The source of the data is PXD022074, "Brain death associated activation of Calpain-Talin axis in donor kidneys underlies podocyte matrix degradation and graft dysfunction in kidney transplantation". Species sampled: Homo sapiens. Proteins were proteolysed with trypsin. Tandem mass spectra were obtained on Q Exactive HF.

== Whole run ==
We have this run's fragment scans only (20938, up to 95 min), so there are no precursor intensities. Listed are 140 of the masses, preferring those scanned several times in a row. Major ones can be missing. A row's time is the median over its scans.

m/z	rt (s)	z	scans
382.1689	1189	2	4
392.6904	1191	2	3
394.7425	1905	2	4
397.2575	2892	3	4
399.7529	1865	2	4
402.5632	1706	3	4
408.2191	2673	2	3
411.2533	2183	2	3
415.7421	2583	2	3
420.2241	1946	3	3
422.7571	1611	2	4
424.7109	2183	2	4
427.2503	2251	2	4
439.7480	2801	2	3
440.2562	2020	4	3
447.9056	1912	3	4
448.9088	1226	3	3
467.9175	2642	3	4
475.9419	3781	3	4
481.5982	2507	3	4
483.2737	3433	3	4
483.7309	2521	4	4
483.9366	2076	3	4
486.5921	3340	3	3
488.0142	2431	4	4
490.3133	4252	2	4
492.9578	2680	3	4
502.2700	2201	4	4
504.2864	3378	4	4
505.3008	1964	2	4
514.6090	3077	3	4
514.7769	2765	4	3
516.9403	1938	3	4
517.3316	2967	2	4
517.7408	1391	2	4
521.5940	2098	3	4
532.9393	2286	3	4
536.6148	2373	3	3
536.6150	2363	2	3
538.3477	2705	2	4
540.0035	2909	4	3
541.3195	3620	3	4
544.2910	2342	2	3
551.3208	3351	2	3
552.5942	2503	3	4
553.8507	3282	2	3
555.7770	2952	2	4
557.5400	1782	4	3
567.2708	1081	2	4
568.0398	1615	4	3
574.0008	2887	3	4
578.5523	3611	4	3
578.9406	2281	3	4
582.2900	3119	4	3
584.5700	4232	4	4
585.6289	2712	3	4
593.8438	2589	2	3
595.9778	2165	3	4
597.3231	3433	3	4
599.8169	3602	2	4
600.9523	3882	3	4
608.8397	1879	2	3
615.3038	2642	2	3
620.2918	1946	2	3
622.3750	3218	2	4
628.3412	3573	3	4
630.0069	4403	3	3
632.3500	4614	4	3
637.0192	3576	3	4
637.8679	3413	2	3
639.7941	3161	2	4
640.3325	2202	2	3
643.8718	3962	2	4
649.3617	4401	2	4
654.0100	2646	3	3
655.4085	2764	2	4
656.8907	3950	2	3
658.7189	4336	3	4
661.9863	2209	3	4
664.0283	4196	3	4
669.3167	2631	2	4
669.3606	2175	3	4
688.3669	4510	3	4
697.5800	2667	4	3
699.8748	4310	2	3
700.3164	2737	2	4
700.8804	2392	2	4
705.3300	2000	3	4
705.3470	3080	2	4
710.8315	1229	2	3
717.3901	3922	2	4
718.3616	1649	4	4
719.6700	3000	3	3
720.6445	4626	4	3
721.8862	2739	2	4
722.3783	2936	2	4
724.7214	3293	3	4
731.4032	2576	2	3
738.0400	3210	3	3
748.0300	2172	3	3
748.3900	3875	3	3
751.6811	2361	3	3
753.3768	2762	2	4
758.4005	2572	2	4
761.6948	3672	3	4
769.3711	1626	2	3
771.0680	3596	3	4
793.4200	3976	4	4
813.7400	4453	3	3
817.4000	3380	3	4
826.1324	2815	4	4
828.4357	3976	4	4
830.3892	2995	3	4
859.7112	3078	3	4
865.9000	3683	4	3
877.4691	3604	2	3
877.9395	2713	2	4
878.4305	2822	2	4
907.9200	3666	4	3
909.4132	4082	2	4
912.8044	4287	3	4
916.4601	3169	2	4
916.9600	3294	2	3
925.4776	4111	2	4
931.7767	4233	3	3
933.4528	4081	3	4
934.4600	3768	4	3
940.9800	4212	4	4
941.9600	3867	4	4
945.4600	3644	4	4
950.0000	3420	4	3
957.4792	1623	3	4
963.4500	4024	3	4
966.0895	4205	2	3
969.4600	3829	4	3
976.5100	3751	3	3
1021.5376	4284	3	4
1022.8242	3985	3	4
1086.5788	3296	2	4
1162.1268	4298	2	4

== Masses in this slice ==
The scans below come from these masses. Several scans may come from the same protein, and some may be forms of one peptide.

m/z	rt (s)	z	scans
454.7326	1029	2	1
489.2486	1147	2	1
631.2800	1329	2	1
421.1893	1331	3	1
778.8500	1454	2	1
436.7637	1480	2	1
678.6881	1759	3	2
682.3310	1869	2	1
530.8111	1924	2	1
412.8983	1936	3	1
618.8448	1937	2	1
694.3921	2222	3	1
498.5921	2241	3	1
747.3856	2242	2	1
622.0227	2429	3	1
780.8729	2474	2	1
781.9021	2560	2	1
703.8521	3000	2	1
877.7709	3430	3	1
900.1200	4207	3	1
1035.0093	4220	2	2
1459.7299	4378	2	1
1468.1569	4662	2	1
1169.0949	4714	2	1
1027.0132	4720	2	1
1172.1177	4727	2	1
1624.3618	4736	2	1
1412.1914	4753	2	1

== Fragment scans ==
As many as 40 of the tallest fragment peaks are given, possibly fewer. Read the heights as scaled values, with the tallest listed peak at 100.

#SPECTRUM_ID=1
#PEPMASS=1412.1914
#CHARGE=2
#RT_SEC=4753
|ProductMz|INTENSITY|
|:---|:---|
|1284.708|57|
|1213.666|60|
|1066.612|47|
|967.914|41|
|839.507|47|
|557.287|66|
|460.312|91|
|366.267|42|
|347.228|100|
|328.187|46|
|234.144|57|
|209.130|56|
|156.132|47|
Fragment matches: 234.14 (y2 +SK), 347.23 (y3 +L), 460.31 (y4 +I), 1066.61 (y10), 1213.67 (y11 +F), 1284.71 (y12 +A), 328.19 (b3 +VDL), 557.29 (b5 +TQ)
Candidates, best first:
  VDLTQVMDDEVFM(ox)AFASYATIILSK (toss-up)
  VDLTQVM(ox)DDEVFMAFASYATIILSK (toss-up)
Localization is not certain.
Source protein: Microsomal glutathione S-transferase 1 (MGST1, P10620)

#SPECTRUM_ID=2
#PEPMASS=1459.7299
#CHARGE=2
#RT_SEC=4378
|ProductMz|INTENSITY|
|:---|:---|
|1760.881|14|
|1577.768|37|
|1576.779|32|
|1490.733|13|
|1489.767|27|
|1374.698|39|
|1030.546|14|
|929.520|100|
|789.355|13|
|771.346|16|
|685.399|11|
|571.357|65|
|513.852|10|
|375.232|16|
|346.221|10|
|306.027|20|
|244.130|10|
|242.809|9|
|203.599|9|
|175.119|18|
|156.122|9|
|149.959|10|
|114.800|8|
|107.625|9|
Fragment matches: 175.12 (y1 +R), 375.23 (y3 +TV), 571.36 (y5 +PV), 685.40 (y6 +N), 929.52 (y8 +PF), 1374.70 (y12), 1489.77 (y13 +N(deam)), 1576.78 (y14 +S), 1760.88 (y16 +AL), 244.13 (b3 +SGV), 789.36 (b8), 771.35 (b8-H2O)
Candidates, best first:
  SGVISDTELQQALSN(deam)GTWTPFNPVTVR (very likely)
Source protein: Programmed cell death protein 6 (PDCD6, O75340)

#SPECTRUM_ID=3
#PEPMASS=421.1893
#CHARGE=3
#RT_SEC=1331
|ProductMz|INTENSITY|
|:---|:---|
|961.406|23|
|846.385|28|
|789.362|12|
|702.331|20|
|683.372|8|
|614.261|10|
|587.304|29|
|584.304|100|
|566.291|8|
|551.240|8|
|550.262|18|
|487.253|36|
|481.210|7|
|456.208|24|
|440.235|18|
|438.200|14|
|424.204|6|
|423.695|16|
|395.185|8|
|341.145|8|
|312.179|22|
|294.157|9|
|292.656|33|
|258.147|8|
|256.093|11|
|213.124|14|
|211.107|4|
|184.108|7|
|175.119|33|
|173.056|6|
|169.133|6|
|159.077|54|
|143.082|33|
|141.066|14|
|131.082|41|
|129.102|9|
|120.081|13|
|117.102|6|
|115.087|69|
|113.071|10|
Fragment matches: 175.12 (y1 +R), 312.18 (y2 +H), 440.24 (y3 +Q), 587.30 (y4 +F), 294.16 (y4 2+), 702.33 (y5 +D), 789.36 (y6 +S), 395.19 (y6 2+), 846.39 (y7 +G), 423.70 (y7 2+), 961.41 (y8 +D), 481.21 (y8 2+), 143.08 (b2 +AA), 551.24 (y10-H2O 2+), 115.09 (a2), 131.08 (int(GT-CO)), 141.07 (int(GT-H2O)), 159.08 (int(GT)), 173.06 (int(DG)), 120.08 (Imm-F)
Candidates, best first:
  AAGTDGSDFQHR (near certain)
Source protein: Protein jagunal homolog 1 (JAGN1, Q8N5M9)

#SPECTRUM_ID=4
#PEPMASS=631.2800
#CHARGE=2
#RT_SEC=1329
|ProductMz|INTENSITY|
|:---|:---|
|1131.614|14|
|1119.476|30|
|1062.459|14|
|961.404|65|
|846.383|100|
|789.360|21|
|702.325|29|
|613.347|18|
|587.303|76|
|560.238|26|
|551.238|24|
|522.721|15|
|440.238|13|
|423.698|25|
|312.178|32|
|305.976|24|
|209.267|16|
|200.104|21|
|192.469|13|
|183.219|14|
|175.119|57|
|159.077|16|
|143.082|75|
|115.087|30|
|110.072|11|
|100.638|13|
The same neutral mass as scan 3, in a different charge state and at about the same time. Recurring here: that scan's y2, y3, y4, y5, y6, y7, y7 2+ and y8.
Fragment matches: 175.12 (y1 +R), 312.18 (y2 +H), 440.24 (y3 +Q), 587.30 (y4 +F), 702.33 (y5 +D), 789.36 (y6 +S), 846.38 (y7 +G), 423.70 (y7 2+), 961.40 (y8 +D), 1062.46 (y9 +T), 1119.48 (y10 +G), 143.08 (b2 +AA), 200.10 (b3 +G), 560.24 (b7), 522.72 (y9-H2O 2+), 551.24 (y10-H2O 2+), 115.09 (a2), 159.08 (int(GT)), 110.07 (Imm-H)
Candidates, best first:
  AAGTDGSDFQHR (near certain)
Source protein: Protein jagunal homolog 1 (JAGN1, Q8N5M9)

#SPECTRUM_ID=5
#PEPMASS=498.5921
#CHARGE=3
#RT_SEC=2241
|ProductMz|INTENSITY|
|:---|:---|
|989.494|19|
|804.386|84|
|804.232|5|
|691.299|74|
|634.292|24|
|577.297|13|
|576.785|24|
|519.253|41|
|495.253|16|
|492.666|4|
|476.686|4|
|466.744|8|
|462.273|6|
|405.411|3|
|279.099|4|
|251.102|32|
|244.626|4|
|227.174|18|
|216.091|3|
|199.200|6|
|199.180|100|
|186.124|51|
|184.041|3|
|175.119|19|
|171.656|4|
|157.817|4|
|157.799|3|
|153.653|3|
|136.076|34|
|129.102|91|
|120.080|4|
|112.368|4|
Fragment matches: 175.12 (y1 +R), 519.25 (y4 +TNE), 691.30 (y6 +GD), 804.39 (y7 +L), 466.74 (y8 2+ +K), 989.49 (y9 +G), 495.25 (y9 2+), 576.79 (y10 2+ +Y), 634.29 (y11 2+ +D), 227.17 (b2 +LI), 199.18 (a2), 186.12 (int(GK)), 251.10 (int(DY-CO)), 279.10 (int(DY)), 462.27 (int(YGKL)), 136.08 (Imm-Y)
Candidates, best first:
  LIDYGKLGDTNER (near certain)
Source protein: Large ribosomal subunit protein bL17m (MRPL17, Q9NRX2)

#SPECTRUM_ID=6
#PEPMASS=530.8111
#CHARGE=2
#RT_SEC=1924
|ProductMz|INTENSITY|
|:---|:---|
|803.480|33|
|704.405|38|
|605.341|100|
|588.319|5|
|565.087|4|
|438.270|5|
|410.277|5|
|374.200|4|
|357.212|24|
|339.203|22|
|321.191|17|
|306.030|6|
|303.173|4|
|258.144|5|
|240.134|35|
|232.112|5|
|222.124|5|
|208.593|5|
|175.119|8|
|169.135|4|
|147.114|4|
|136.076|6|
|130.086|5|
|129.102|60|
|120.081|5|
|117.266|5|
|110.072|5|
Fragment matches: 175.12 (y1 +R), 605.34 (y5), 303.17 (y5 2+), 704.41 (y6 +V), 803.48 (y7 +V), 258.14 (b2 +EK), 357.21 (b3 +V), 588.32 (y5-NH3), 240.13 (b2-H2O), 339.20 (b3-H2O), 438.27 (b4-H2O), 136.08 (Imm-Y)
Candidates, best first:
  EKVVPLYGR (near certain)
Source protein: E3 ubiquitin-protein ligase RNF5 (RNF5, Q99942)

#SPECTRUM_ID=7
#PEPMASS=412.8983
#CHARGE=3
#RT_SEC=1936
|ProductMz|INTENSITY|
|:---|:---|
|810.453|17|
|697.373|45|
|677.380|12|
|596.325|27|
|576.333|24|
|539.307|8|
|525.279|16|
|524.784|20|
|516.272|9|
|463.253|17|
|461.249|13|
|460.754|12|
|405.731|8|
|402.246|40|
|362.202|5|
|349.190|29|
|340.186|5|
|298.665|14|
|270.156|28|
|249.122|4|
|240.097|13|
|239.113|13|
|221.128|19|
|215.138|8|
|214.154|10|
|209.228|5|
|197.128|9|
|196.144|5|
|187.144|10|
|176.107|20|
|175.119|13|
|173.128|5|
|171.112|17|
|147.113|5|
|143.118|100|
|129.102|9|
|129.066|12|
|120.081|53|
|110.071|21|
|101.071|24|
Fragment matches: 175.12 (y1 +R), 402.25 (y4 +GGL), 539.31 (y5 +H), 270.16 (y5 2+), 596.33 (y6 +G), 298.67 (y6 2+), 697.37 (y7 +T), 349.19 (y7 2+), 810.45 (y8 +I), 405.73 (y8 2+), 171.11 (b2 +GL), 340.19 (y7-H2O 2+), 460.75 (y9-H2O 2+), 461.25 (y9-NH3 2+), 524.78 (y10-H2O 2+), 525.28 (y10-NH3 2+), 143.12 (a2), 187.14 (int(IT-CO)), 197.13 (int(IT-H2O)), 215.14 (int(IT)), 101.07 (Imm-Q), 110.07 (Imm-H)
Candidates, best first:
  GLQQITGHGGLR (near certain)
Source protein: NADH dehydrogenase [ubiquinone] 1 alpha subcomplex subunit 12 (NDUFA12, Q9UI09)

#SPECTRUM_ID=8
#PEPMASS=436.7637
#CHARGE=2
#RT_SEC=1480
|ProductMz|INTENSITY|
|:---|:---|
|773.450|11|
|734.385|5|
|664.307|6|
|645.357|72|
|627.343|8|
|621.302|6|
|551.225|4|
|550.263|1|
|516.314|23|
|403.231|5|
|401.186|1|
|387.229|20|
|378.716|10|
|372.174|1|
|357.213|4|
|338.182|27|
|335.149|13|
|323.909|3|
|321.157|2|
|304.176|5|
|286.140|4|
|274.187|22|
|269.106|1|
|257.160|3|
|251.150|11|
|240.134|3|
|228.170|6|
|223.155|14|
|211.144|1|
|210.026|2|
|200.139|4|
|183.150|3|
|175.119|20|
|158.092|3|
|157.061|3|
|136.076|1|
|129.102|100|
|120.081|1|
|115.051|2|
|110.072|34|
Fragment matches: 175.12 (y1 +R), 274.19 (y2 +V), 403.23 (y3 +E), 516.31 (y4 +L), 645.36 (y5 +E), 773.45 (y6 +K), 387.23 (y6 2+), 228.17 (b2 +VK), 357.21 (b3 +E), 158.09 (y1-NH3), 257.16 (y2-NH3), 627.34 (y5-H2O), 378.72 (y6-NH3 2+), 211.14 (b2-NH3), 372.17 (int(ELE))
Candidates, best first:
  VKELEVR (near certain)
Source protein: NADH dehydrogenase [ubiquinone] 1 beta subcomplex subunit 5, mitochondrial (NDUFB5, O43674) (or a close relative)

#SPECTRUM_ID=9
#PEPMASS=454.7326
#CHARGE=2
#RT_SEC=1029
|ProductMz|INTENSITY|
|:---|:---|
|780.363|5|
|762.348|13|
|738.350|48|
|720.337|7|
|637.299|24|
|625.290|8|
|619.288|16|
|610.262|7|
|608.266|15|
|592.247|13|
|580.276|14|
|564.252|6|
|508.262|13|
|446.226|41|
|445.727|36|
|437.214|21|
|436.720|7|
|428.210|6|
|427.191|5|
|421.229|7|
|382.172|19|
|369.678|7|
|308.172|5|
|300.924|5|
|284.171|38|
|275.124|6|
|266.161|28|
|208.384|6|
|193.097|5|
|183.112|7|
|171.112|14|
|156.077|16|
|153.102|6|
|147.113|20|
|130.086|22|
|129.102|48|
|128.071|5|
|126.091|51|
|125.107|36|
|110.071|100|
Fragment matches: 147.11 (y1 +K), 284.17 (y2 +H), 421.23 (y3 +H), 508.26 (y4 +S), 637.30 (y5 +E), 738.35 (y6 +T), 369.68 (y6 2+), 171.11 (b1 +(ac)-K), 625.29 (b5), 762.35 (b6 +H), 129.10 (y1-H2O), 130.09 (y1-NH3), 266.16 (y2-H2O), 619.29 (y5-H2O), 720.34 (y6-H2O), 608.27 (b5-NH3), 445.73 (parent-H2O 2+), 275.12 (int(HH)), 110.07 (Imm-H)
Candidates, best first:
  (ac)-KTESHHK (very likely)
Source protein: Histone H2A type 1-D (H2AC7, P20671) (or a close relative)

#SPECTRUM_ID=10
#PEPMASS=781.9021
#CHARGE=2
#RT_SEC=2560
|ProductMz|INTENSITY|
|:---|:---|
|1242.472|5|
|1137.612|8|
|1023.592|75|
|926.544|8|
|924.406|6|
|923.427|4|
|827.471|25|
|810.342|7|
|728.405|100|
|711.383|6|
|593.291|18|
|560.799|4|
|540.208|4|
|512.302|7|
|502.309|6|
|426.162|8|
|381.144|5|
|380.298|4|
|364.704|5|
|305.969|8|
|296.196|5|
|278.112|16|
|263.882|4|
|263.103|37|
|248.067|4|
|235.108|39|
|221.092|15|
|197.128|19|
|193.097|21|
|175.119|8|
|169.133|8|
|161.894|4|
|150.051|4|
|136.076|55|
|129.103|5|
Fragment matches: 175.12 (y1 +R), 502.31 (y4 +AQK), 728.41 (y6 +PE), 364.70 (y6 2+), 827.47 (y7 +V), 926.54 (y8 +V), 1023.59 (y9 +P), 512.30 (y9 2+), 263.10 (b2 +DF), 426.16 (b3 +Y), 540.21 (b4 +N), 711.38 (y6-NH3), 235.11 (a2), 169.13 (int(PV-CO)), 197.13 (int(PV)), 278.11 (int(YN)), 296.20 (int(PVV)), 136.08 (Imm-Y)
Candidates, best first:
  DFYNPVVPEAQKR (near certain)
Source protein: Claudin-3 (CLDN3, O15551)

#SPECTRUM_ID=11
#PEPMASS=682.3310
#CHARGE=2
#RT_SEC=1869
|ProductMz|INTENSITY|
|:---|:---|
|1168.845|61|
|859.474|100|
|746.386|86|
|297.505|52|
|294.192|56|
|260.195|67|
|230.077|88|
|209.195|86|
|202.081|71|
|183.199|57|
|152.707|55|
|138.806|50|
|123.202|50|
Fragment matches: 260.20 (y2 +LK), 859.47 (y7), 230.08 (b2 +DN), 202.08 (a2)
Candidates, best first:
  DNSGMIDKNELK (toss-up)
Source protein: Programmed cell death protein 6 (PDCD6, O75340), if the peptide is right

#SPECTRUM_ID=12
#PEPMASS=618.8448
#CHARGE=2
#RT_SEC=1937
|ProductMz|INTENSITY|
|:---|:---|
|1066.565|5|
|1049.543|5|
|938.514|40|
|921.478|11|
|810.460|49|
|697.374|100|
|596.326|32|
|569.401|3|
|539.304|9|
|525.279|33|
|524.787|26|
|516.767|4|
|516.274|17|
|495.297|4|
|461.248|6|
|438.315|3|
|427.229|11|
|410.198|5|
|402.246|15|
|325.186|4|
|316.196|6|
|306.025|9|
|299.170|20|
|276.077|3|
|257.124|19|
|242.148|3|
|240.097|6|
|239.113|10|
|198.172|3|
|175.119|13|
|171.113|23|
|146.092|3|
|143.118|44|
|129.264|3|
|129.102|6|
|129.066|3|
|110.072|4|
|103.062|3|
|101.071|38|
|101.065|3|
Same neutral mass as scan 7, in a different charge state and at about the same time. Shared peaks include scan 7's b2, y1, y4, y5, y6, y7 and y8.
Fragment matches: 175.12 (y1 +R), 402.25 (y4 +GGL), 539.30 (y5 +H), 596.33 (y6 +G), 697.37 (y7 +T), 810.46 (y8 +I), 938.51 (y9 +Q), 1066.57 (y10 +Q), 171.11 (b2 +GL), 299.17 (b3 +Q), 427.23 (b4 +Q), 461.25 (y9-NH3 2+), 1049.54 (y10-NH3), 524.79 (y10-H2O 2+), 525.28 (y10-NH3 2+), 410.20 (b4-NH3), 143.12 (a2), 242.15 (int(LQ)), 257.12 (int(QQ)), 101.07 (Imm-Q), 110.07 (Imm-H)
Candidates, best first:
  GLQQITGHGGLR (near certain)
Source protein: NADH dehydrogenase [ubiquinone] 1 alpha subcomplex subunit 12 (NDUFA12, Q9UI09)

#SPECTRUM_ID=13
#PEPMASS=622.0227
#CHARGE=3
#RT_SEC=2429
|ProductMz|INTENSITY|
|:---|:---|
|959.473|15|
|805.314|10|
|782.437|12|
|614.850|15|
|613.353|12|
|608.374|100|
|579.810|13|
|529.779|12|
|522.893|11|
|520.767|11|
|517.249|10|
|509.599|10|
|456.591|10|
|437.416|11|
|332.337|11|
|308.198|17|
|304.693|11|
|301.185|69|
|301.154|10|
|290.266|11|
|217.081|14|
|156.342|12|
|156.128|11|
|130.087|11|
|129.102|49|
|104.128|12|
Fragment matches: 301.19 (y3 +PGK), 608.37 (y6 +PPL), 304.69 (y6 2+), 217.08 (b2 +SE), 959.47 (b8), 529.78 (b9 2+ +V), 782.44 (b14 2+), 129.10 (y1-H2O), 130.09 (y1-NH3), 520.77 (b9-H2O 2+), 308.20 (int(PPL))
Candidates, best first:
  SELERESKVVVPPLPGK (very likely)
Source protein: Sorting nexin-3 (SNX3, O60493)

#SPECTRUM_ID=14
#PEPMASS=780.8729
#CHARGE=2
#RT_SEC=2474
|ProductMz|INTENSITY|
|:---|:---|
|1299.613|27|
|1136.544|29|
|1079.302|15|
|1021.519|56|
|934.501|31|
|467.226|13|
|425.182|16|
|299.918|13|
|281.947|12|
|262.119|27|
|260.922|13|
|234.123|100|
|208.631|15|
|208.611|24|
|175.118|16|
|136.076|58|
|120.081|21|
Fragment matches: 175.12 (y1 +R), 467.23 (y3 +YE), 934.50 (y7), 1021.52 (y8 +S), 1136.54 (y9 +D), 1299.61 (y10 +Y), 262.12 (b2 +NF), 425.18 (b3 +Y), 234.12 (a2), 120.08 (Imm-F), 136.08 (Imm-Y)
Candidates, best first:
  NFYDSPEKIYER (near certain)
Source protein: NADH dehydrogenase [ubiquinone] 1 beta subcomplex subunit 5, mitochondrial (NDUFB5, O43674)

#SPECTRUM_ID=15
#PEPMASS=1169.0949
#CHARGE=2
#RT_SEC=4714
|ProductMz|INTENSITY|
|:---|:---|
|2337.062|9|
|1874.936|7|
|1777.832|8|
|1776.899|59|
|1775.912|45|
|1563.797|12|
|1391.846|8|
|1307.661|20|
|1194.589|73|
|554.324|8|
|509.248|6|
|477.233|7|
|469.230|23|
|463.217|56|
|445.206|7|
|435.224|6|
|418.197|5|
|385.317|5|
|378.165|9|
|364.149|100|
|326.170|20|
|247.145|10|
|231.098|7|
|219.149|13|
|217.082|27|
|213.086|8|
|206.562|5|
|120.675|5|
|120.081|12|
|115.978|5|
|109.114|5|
Fragment matches: 509.25 (y4), 1194.59 (y10), 1307.66 (y11 +L), 1563.80 (y13 +LE(me)), 1775.91 (y15 +PD), 1874.94 (y16 +V), 217.08 (b2 +SE), 364.15 (b3 +F), 463.22 (b4 +V), 445.21 (b4-H2O), 435.22 (a4), 213.09 (int(PD)), 219.15 (int(FV-CO)), 247.15 (int(FV)), 326.17 (int(PDL)), 469.23 (int(PDLE(me))), 120.08 (Imm-F)
Candidates, best first:
  SEFVVPDLE(me)LPSWLTTGNYR (long shot)
  SEFVVPD(me)LELPSWLTTGNYR (long shot)
Localization is not certain.
Source protein: Ganglioside GM2 activator (GM2A, P17900), if the peptide is right

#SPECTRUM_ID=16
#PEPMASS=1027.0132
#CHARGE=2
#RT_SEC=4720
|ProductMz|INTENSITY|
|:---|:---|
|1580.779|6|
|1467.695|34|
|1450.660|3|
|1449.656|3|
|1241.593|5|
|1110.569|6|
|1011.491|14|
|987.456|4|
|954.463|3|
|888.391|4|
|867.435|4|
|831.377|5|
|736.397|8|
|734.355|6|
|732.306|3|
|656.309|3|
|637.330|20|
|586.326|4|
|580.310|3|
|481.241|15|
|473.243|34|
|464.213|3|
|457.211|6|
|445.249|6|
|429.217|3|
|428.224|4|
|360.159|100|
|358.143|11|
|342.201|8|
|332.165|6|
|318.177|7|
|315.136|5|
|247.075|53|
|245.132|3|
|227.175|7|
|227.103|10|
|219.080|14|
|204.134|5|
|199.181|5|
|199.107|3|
Fragment matches: 204.13 (y2 +GK), 318.18 (y3 +N), 481.24 (y4 +Y), 580.31 (y5 +V), 637.33 (y6 +G), 736.40 (y7 +V), 867.44 (y8 +M), 954.46 (y9 +S), 1011.49 (y10 +G), 1110.57 (y11 +V), 1241.59 (y12 +M), 1467.70 (y14 +PE), 734.36 (y14 2+), 1580.78 (y15 +L), 247.08 (b2 +DM), 360.16 (b3 +I), 473.24 (b4 +I), 586.33 (b5 +L), 464.21 (y4-NH3), 1450.66 (y14-NH3), 219.08 (a2), 332.17 (a3), 445.25 (a4), 199.11 (int(PE-CO)), 199.18 (int(II-CO)), 227.10 (int(PE)), 227.18 (int(II)), 245.13 (int(MI)), 358.14 (int(PEM)), 457.21 (int(PEMV))
Candidates, best first:
  DMIILPEMVGSMVGVYNGK (near certain)
Source protein: Small ribosomal subunit protein uS19 (RPS15, P62841)

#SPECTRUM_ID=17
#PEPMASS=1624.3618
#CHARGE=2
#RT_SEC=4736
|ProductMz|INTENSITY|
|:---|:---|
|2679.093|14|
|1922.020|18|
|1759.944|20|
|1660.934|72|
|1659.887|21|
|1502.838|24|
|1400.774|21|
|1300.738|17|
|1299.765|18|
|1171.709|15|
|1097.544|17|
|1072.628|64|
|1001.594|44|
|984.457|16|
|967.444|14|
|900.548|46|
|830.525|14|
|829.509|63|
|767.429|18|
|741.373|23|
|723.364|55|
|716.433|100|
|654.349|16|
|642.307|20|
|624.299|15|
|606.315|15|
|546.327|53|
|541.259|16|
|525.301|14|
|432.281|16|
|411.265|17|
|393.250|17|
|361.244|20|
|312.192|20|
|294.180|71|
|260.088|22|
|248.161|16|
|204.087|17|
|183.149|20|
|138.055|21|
Fragment matches: 248.16 (y2 +TK), 361.24 (y3 +L), 432.28 (y4 +A), 546.33 (y5 +N), 716.43 (y7 +GL), 829.51 (y8 +L), 900.55 (y9 +A), 1001.59 (y10 +T), 1072.63 (y11 +A), 1171.71 (y12 +V), 1299.77 (y14 +GA), 260.09 (b3 +SGD), 541.26 (b6 +APL), 642.31 (b7 +T), 741.37 (b8 +V), 984.46 (b10 +NE), 1097.54 (b11 +L), 624.30 (b7-H2O), 723.36 (b8-H2O), 967.44 (b10-NH3), 294.18 (int(PLT-H2O)), 312.19 (int(PLT)), 525.30 (int(PLTVN)), 654.35 (int(PLTVNE))
Candidates, best first:
  SGDAPLTVNELGTAYVSATTGAVATALGLNALTK (near certain)
Source protein: Sideroflexin-1 (SFXN1, Q9H9B4)

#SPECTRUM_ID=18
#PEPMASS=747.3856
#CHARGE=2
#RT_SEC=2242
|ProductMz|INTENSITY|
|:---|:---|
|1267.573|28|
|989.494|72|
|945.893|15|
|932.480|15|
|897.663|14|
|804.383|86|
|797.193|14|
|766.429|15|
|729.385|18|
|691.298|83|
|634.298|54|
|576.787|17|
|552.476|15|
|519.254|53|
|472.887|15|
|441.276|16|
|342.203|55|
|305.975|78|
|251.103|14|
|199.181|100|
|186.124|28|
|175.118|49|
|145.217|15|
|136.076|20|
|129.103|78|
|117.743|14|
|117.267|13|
Same neutral mass as scan 5, in a different charge state and at about the same time. Shared peaks include that scan's y1, y4, y6, y7, y9, y10 2+ and y11 2+.
Fragment matches: 175.12 (y1 +R), 519.25 (y4 +TNE), 691.30 (y6 +GD), 804.38 (y7 +L), 932.48 (y8 +K), 989.49 (y9 +G), 576.79 (y10 2+ +Y), 1267.57 (y11 +D), 634.30 (y11 2+), 342.20 (b3 +LID), 199.18 (a2), 186.12 (int(GK)), 136.08 (Imm-Y)
Candidates, best first:
  LIDYGKLGDTNER (near certain)
Source protein: Large ribosomal subunit protein bL17m (MRPL17, Q9NRX2)

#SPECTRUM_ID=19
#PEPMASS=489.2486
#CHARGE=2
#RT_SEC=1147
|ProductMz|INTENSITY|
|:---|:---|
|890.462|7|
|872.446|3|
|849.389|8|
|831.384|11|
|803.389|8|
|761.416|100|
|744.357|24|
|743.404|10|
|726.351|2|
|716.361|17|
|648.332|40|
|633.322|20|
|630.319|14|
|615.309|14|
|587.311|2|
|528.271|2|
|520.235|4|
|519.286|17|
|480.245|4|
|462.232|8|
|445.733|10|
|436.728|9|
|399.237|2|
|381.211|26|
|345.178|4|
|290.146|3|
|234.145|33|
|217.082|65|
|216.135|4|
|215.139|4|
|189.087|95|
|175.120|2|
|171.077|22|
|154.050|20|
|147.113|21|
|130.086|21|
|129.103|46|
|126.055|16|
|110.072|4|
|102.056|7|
Fragment matches: 147.11 (y1 +K), 234.15 (y2 +S), 519.29 (y4 +RE), 648.33 (y5 +E), 761.42 (y6 +L), 381.21 (y6 2+), 890.46 (y7 +E), 445.73 (y7 2+), 217.08 (b2 +SE), 615.31 (b5 +LER), 744.36 (b6 +E), 831.38 (b7 +S), 129.10 (y1-H2O), 130.09 (y1-NH3), 216.14 (y2-H2O), 345.18 (y3-H2O), 630.32 (y5-H2O), 743.40 (y6-H2O), 872.45 (y7-H2O), 436.73 (y7-H2O 2+), 189.09 (a2), 587.31 (a5), 716.36 (a6), 803.39 (a7), 480.25 (parent-H2O 2+), 399.24 (int(LER)), 102.06 (Imm-E)
Candidates, best first:
  SELERESK (near certain)
Source protein: Sorting nexin-3 (SNX3, O60493)

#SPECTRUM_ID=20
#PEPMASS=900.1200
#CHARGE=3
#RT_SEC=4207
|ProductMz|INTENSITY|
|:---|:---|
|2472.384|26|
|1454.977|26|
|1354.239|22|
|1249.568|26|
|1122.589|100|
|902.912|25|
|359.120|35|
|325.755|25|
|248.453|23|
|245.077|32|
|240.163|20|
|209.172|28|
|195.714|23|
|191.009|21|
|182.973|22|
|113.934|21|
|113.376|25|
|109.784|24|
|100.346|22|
Fragment matches: 1122.59 (y10), 245.08 (b2 +DE), 359.12 (b3 +N)
Candidates, best first:
  DENVC(cam)NFLEGGLLIGGSDNKLIYR via the M+2 peak (toss-up)
Source protein: AP-3 complex subunit sigma-1 (AP3S1, Q92572), if the peptide is right

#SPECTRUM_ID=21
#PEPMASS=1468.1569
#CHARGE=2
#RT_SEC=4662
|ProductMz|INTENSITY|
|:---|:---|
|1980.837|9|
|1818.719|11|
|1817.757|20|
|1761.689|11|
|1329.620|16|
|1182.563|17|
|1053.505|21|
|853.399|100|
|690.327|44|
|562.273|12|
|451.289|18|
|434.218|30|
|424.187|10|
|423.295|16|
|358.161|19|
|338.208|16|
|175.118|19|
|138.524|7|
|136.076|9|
Fragment matches: 175.12 (y1 +R), 434.22 (y3 +C(cam)V), 562.27 (y4 +Q), 690.33 (y5 +Q), 853.40 (y6 +Y), 1053.51 (y8 +TV), 1182.56 (y9 +E), 1329.62 (y10 +F), 1817.76 (y15), 1980.84 (y16 +Y), 338.21 (b3 +(pyro)-QLI), 451.29 (b4 +I), 423.30 (a4), 358.16 (int(IED)), 424.19 (int(PYY)), 136.08 (Imm-Y)
Candidates, best first:
  (pyro)-QLIIEDPYYGNDSDFETVYQQC(cam)VR (near certain)
Source protein: Low molecular weight phosphotyrosine protein phosphatase (ACP1, P24666)

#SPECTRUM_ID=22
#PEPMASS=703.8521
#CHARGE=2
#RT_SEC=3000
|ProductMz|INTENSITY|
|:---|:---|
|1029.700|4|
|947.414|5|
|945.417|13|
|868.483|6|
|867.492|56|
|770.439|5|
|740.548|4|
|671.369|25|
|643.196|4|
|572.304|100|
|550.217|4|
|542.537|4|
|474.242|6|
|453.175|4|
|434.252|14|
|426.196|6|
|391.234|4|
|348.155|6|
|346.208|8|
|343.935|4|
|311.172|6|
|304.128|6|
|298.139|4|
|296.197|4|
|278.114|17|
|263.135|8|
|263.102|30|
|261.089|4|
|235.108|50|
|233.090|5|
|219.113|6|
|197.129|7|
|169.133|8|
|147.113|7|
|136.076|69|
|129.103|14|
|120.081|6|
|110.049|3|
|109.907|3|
Compared with scan 10, the neutral mass is about 156.10 Da lighter. The peaks in common include that scan's b2. Shifted by that mass: scan 10's y4 to 346.21 (y3 here), y6 to 572.30 (y5 here), y7 to 671.37 (y6 here), y8 to 770.44 (y7 here), y9 to 867.49 (y8 here).
Fragment matches: 147.11 (y1 +K), 346.21 (y3 +AQ), 572.30 (y5 +PE), 671.37 (y6 +V), 770.44 (y7 +V), 867.49 (y8 +P), 434.25 (y8 2+), 263.10 (b2 +DF), 129.10 (y1-H2O), 235.11 (a2), 169.13 (int(PV-CO)), 197.13 (int(PV)), 278.11 (int(YN)), 296.20 (int(PVV)), 298.14 (int(PEA)), 311.17 (int(NPV)), 426.20 (int(PEAQ)), 120.08 (Imm-F), 136.08 (Imm-Y)
Candidates, best first:
  DFYNPVVPEAQK (near certain)
Source protein: Claudin-3 (CLDN3, O15551)

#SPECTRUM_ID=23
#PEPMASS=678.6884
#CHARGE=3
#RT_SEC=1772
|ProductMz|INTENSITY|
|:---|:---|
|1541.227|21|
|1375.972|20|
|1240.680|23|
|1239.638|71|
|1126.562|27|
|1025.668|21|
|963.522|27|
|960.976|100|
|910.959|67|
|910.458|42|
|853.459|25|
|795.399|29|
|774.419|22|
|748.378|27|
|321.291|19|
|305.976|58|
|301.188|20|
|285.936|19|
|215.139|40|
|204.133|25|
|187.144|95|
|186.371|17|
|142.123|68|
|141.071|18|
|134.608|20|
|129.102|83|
Fragment matches: 204.13 (y2 +GK), 748.38 (y7), 963.52 (y9 +SK), 1126.56 (y10 +Y), 1239.64 (y11 +L), 910.46 (y17 2+), 960.98 (y18 2+ +T), 215.14 (b2 +IT), 795.40 (b8), 129.10 (y1-H2O), 187.14 (a2), 301.19 (int(ATK)), 910.96 (y17 2+ isotope)
Candidates, best first:
  ITDSAGHILYSKEDATKGK (very likely)
Source protein: Transmembrane emp24 domain-containing protein 10 (TMED10, P49755)

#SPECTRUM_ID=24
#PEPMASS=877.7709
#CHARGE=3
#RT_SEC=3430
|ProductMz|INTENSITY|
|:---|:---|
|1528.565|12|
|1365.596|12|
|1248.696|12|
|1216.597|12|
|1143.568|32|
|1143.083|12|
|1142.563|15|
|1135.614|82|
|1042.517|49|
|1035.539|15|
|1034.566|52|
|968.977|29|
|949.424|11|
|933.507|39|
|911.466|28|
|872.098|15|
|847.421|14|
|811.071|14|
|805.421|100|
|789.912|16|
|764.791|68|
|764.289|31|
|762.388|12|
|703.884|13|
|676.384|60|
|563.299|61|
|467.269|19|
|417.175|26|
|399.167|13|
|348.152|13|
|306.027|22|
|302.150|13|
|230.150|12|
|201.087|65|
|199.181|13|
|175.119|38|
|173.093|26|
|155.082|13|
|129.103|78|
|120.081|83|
Fragment matches: 175.12 (y1 +R), 563.30 (y5), 676.38 (y6 +L), 805.42 (y7 +E), 933.51 (y8 +K), 467.27 (y8 2+), 1034.57 (y9 +T), 1135.61 (y10 +T), 1248.70 (y11 +I), 703.88 (y13 2+ +GT), 789.91 (y15 2+ +GD), 847.42 (y16 2+ +D), 911.47 (y17 2+ +K), 968.98 (y18 2+ +D), 1042.52 (y19 2+ +F), 1142.56 (y21 2+ +SL), 811.07 (y22 3+ +F), 201.09 (b2 +EA), 348.15 (b3 +F), 417.18 (b4-H2O), 1365.60 (b13-H2O), 173.09 (a2), 872.10 (parent-NH3 3+), 230.15 (int(TK)), 120.08 (Imm-F)
Candidates, best first:
  EAFSLFDKDGDGTITTKELGTVMR (near certain)
Source protein: Calmodulin-1 (CALM1, P0DP23)

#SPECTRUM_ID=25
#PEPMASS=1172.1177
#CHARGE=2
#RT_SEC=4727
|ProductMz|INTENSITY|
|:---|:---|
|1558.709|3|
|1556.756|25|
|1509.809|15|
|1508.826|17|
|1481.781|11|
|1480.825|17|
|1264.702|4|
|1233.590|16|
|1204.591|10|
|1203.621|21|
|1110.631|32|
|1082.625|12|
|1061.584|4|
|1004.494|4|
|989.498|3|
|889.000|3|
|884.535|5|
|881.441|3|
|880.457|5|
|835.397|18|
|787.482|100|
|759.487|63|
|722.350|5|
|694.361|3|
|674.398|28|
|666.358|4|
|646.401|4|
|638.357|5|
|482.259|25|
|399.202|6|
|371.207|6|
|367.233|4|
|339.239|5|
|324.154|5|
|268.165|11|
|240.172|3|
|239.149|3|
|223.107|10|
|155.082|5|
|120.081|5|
Fragment matches: 223.11 (y2 +FG), 835.40 (y8), 1233.59 (y12), 1556.76 (y15 +PPE), 674.40 (b6), 787.48 (b7 +L), 884.54 (b8 +P), 1110.63 (b10 +PE), 1264.70 (b12 +PG), 1508.83 (b14 +PF), 239.15 (b2-NH3), 646.40 (a6), 759.49 (a7), 1480.83 (a14), 155.08 (int(PG)), 268.17 (int(PGI)), 324.15 (int(PPE)), 367.23 (int(PGIV)), 399.20 (int(PGPF)), 482.26 (int(PGIVD)), 120.08 (Imm-F)
Candidates, best first:
  VRGTLFLPPEPGPFPGIVDMFG (very likely)
Source protein: Acyl-coenzyme A thioesterase 1 (ACOT1, Q86TX2) (or a close relative)

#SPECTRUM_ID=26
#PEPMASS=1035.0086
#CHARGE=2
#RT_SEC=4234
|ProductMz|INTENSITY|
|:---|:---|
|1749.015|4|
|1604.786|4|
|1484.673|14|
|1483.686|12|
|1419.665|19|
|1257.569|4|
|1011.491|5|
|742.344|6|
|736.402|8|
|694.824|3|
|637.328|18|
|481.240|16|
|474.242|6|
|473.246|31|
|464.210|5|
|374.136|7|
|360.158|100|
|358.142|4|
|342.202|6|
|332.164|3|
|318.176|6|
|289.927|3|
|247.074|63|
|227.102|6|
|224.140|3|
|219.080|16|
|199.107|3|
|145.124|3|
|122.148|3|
Compared with scan 16, this peptide measures about 15.99 Da heavier. The peaks in common include scan 16's b2, b3, b4, y3, y4, y6, y7 and y10. Moved by the same mass, divided by the ion's charge: that scan's y14 to 1483.69, y14 2+ to 742.34.
Fragment matches: 318.18 (y3 +NGK), 481.24 (y4 +Y), 637.33 (y6 +GV), 736.40 (y7 +V), 1011.49 (y10 +GSM), 1483.69 (y14), 742.34 (y14 2+), 247.07 (b2 +DM), 360.16 (b3 +I), 473.25 (b4 +I), 464.21 (y4-NH3), 219.08 (a2), 332.16 (a3), 199.11 (int(PE-CO)), 227.10 (int(PE)), 374.14 (int(PEM(ox)))
Candidates, best first:
  DMIILPEM(ox)VGSMVGVYNGK (near certain)
Source protein: Small ribosomal subunit protein uS19 (RPS15, P62841)

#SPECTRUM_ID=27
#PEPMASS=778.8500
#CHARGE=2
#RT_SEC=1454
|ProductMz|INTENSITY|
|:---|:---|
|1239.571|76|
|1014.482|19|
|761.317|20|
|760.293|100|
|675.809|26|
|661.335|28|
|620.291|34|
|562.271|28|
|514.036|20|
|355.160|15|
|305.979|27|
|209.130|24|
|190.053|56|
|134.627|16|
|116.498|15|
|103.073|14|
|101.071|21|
Fragment matches: 562.27 (y4), 661.34 (y5 +V), 1014.48 (y8 +ESH), 1239.57 (y10 +PQ), 620.29 (y10 2+), 190.05 (b1 +(ac)-M(ox)), 675.81 (y11-NH3 2+), 355.16 (int(PQE)), 101.07 (Imm-Q)
Candidates, best first:
  (ac)-M(ox)QPQESHVHYSR (very likely)
Source protein: Small integral membrane protein 1 (SMIM1, B2RUZ4)

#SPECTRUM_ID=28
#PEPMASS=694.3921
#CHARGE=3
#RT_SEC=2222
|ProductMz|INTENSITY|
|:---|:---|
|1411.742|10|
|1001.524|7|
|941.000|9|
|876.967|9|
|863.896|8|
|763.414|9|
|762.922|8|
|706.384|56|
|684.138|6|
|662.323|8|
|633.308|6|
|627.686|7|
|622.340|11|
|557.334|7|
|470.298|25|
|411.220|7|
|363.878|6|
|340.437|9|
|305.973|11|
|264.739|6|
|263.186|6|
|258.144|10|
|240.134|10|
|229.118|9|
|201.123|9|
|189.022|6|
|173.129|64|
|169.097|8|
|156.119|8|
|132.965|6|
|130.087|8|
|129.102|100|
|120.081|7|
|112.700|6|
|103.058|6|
Fragment matches: 1001.52 (y8), 622.34 (y10 2+ +LE), 1411.74 (y12 +PA), 706.38 (y12 2+), 762.92 (y13 2+ +L), 876.97 (y15 2+ +EV), 627.69 (y16 3+ +K), 201.12 (b2 +TV), 557.33 (b5 +KEV), 129.10 (y1-H2O), 130.09 (y1-NH3), 258.14 (y2-NH3), 173.13 (a2), 169.10 (int(PA)), 229.12 (int(EV)), 411.22 (int(PALE)), 470.30 (int(KEVL))
Candidates, best first:
  TVKEVLPALENNKEQIQK (very likely)
Source protein: Prefoldin subunit 2 (PFDN2, Q9UHV9)

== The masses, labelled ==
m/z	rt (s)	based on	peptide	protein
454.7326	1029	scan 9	(ac)-KTESHHK	H2AC7 (or a close relative)
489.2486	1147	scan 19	SELERESK	SNX3
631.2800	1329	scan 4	AAGTDGSDFQHR	JAGN1
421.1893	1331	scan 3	AAGTDGSDFQHR	JAGN1
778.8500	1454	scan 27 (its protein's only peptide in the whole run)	(ac)-M(ox)QPQESHVHYSR	SMIM1 (rests on one peptide)
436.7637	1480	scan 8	VKELEVR	NDUFB5 (or a close relative)
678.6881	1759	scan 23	ITDSAGHILYSKEDATKGK	TMED10
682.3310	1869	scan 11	DNSGMIDKNELK (uncertain)	PDCD6, if the peptide is right
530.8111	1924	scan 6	EKVVPLYGR	RNF5
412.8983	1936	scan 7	GLQQITGHGGLR	NDUFA12
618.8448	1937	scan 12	GLQQITGHGGLR	NDUFA12
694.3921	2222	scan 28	TVKEVLPALENNKEQIQK	PFDN2
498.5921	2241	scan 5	LIDYGKLGDTNER	MRPL17
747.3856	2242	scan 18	LIDYGKLGDTNER	MRPL17
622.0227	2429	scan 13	SELERESKVVVPPLPGK	SNX3
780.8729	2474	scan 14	NFYDSPEKIYER	NDUFB5
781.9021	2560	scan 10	DFYNPVVPEAQKR	CLDN3
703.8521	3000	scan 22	DFYNPVVPEAQK	CLDN3
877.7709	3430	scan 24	EAFSLFDKDGDGTITTKELGTVMR	CALM1
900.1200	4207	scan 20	DENVC(cam)NFLEGGLLIGGSDNKLIYR via the M+2 peak (uncertain)	AP3S1, if the peptide is right
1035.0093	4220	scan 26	DMIILPEM(ox)VGSMVGVYNGK	RPS15
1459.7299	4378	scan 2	SGVISDTELQQALSN(deam)GTWTPFNPVTVR	PDCD6
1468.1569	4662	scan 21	(pyro)-QLIIEDPYYGNDSDFETVYQQC(cam)VR	ACP1
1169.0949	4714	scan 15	SEFVVPDLE(me)LPSWLTTGNYR (only a guess)	GM2A, if the peptide is right
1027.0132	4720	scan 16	DMIILPEMVGSMVGVYNGK	RPS15
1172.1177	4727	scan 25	VRGTLFLPPEPGPFPGIVDMFG	ACOT1 (or a close relative)
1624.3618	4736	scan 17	SGDAPLTVNELGTAYVSATTGAVATALGLNALTK	SFXN1
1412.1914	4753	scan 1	VDLTQVMDDEVFM(ox)AFASYATIILSK (site uncertain)	MGST1

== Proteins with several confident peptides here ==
- Scans 8 and 14: 2 peptides of NADH dehydrogenase [ubiquinone] 1 beta subcomplex subunit 5, mitochondrial (NDUFB5, O43674). These scans cover residues 124-135 and 151-157 of its 189 residues. 1 of the peptides could also come from a close relative.
- Scans 10 and 22: 2 peptides of Claudin-3 (CLDN3, O15551). These scans cover residues 145-157 of its 220 residues.
- Scans 13 and 19: 2 peptides of Sorting nexin-3 (SNX3, O60493). These scans cover residues 79-95 of its 162 residues.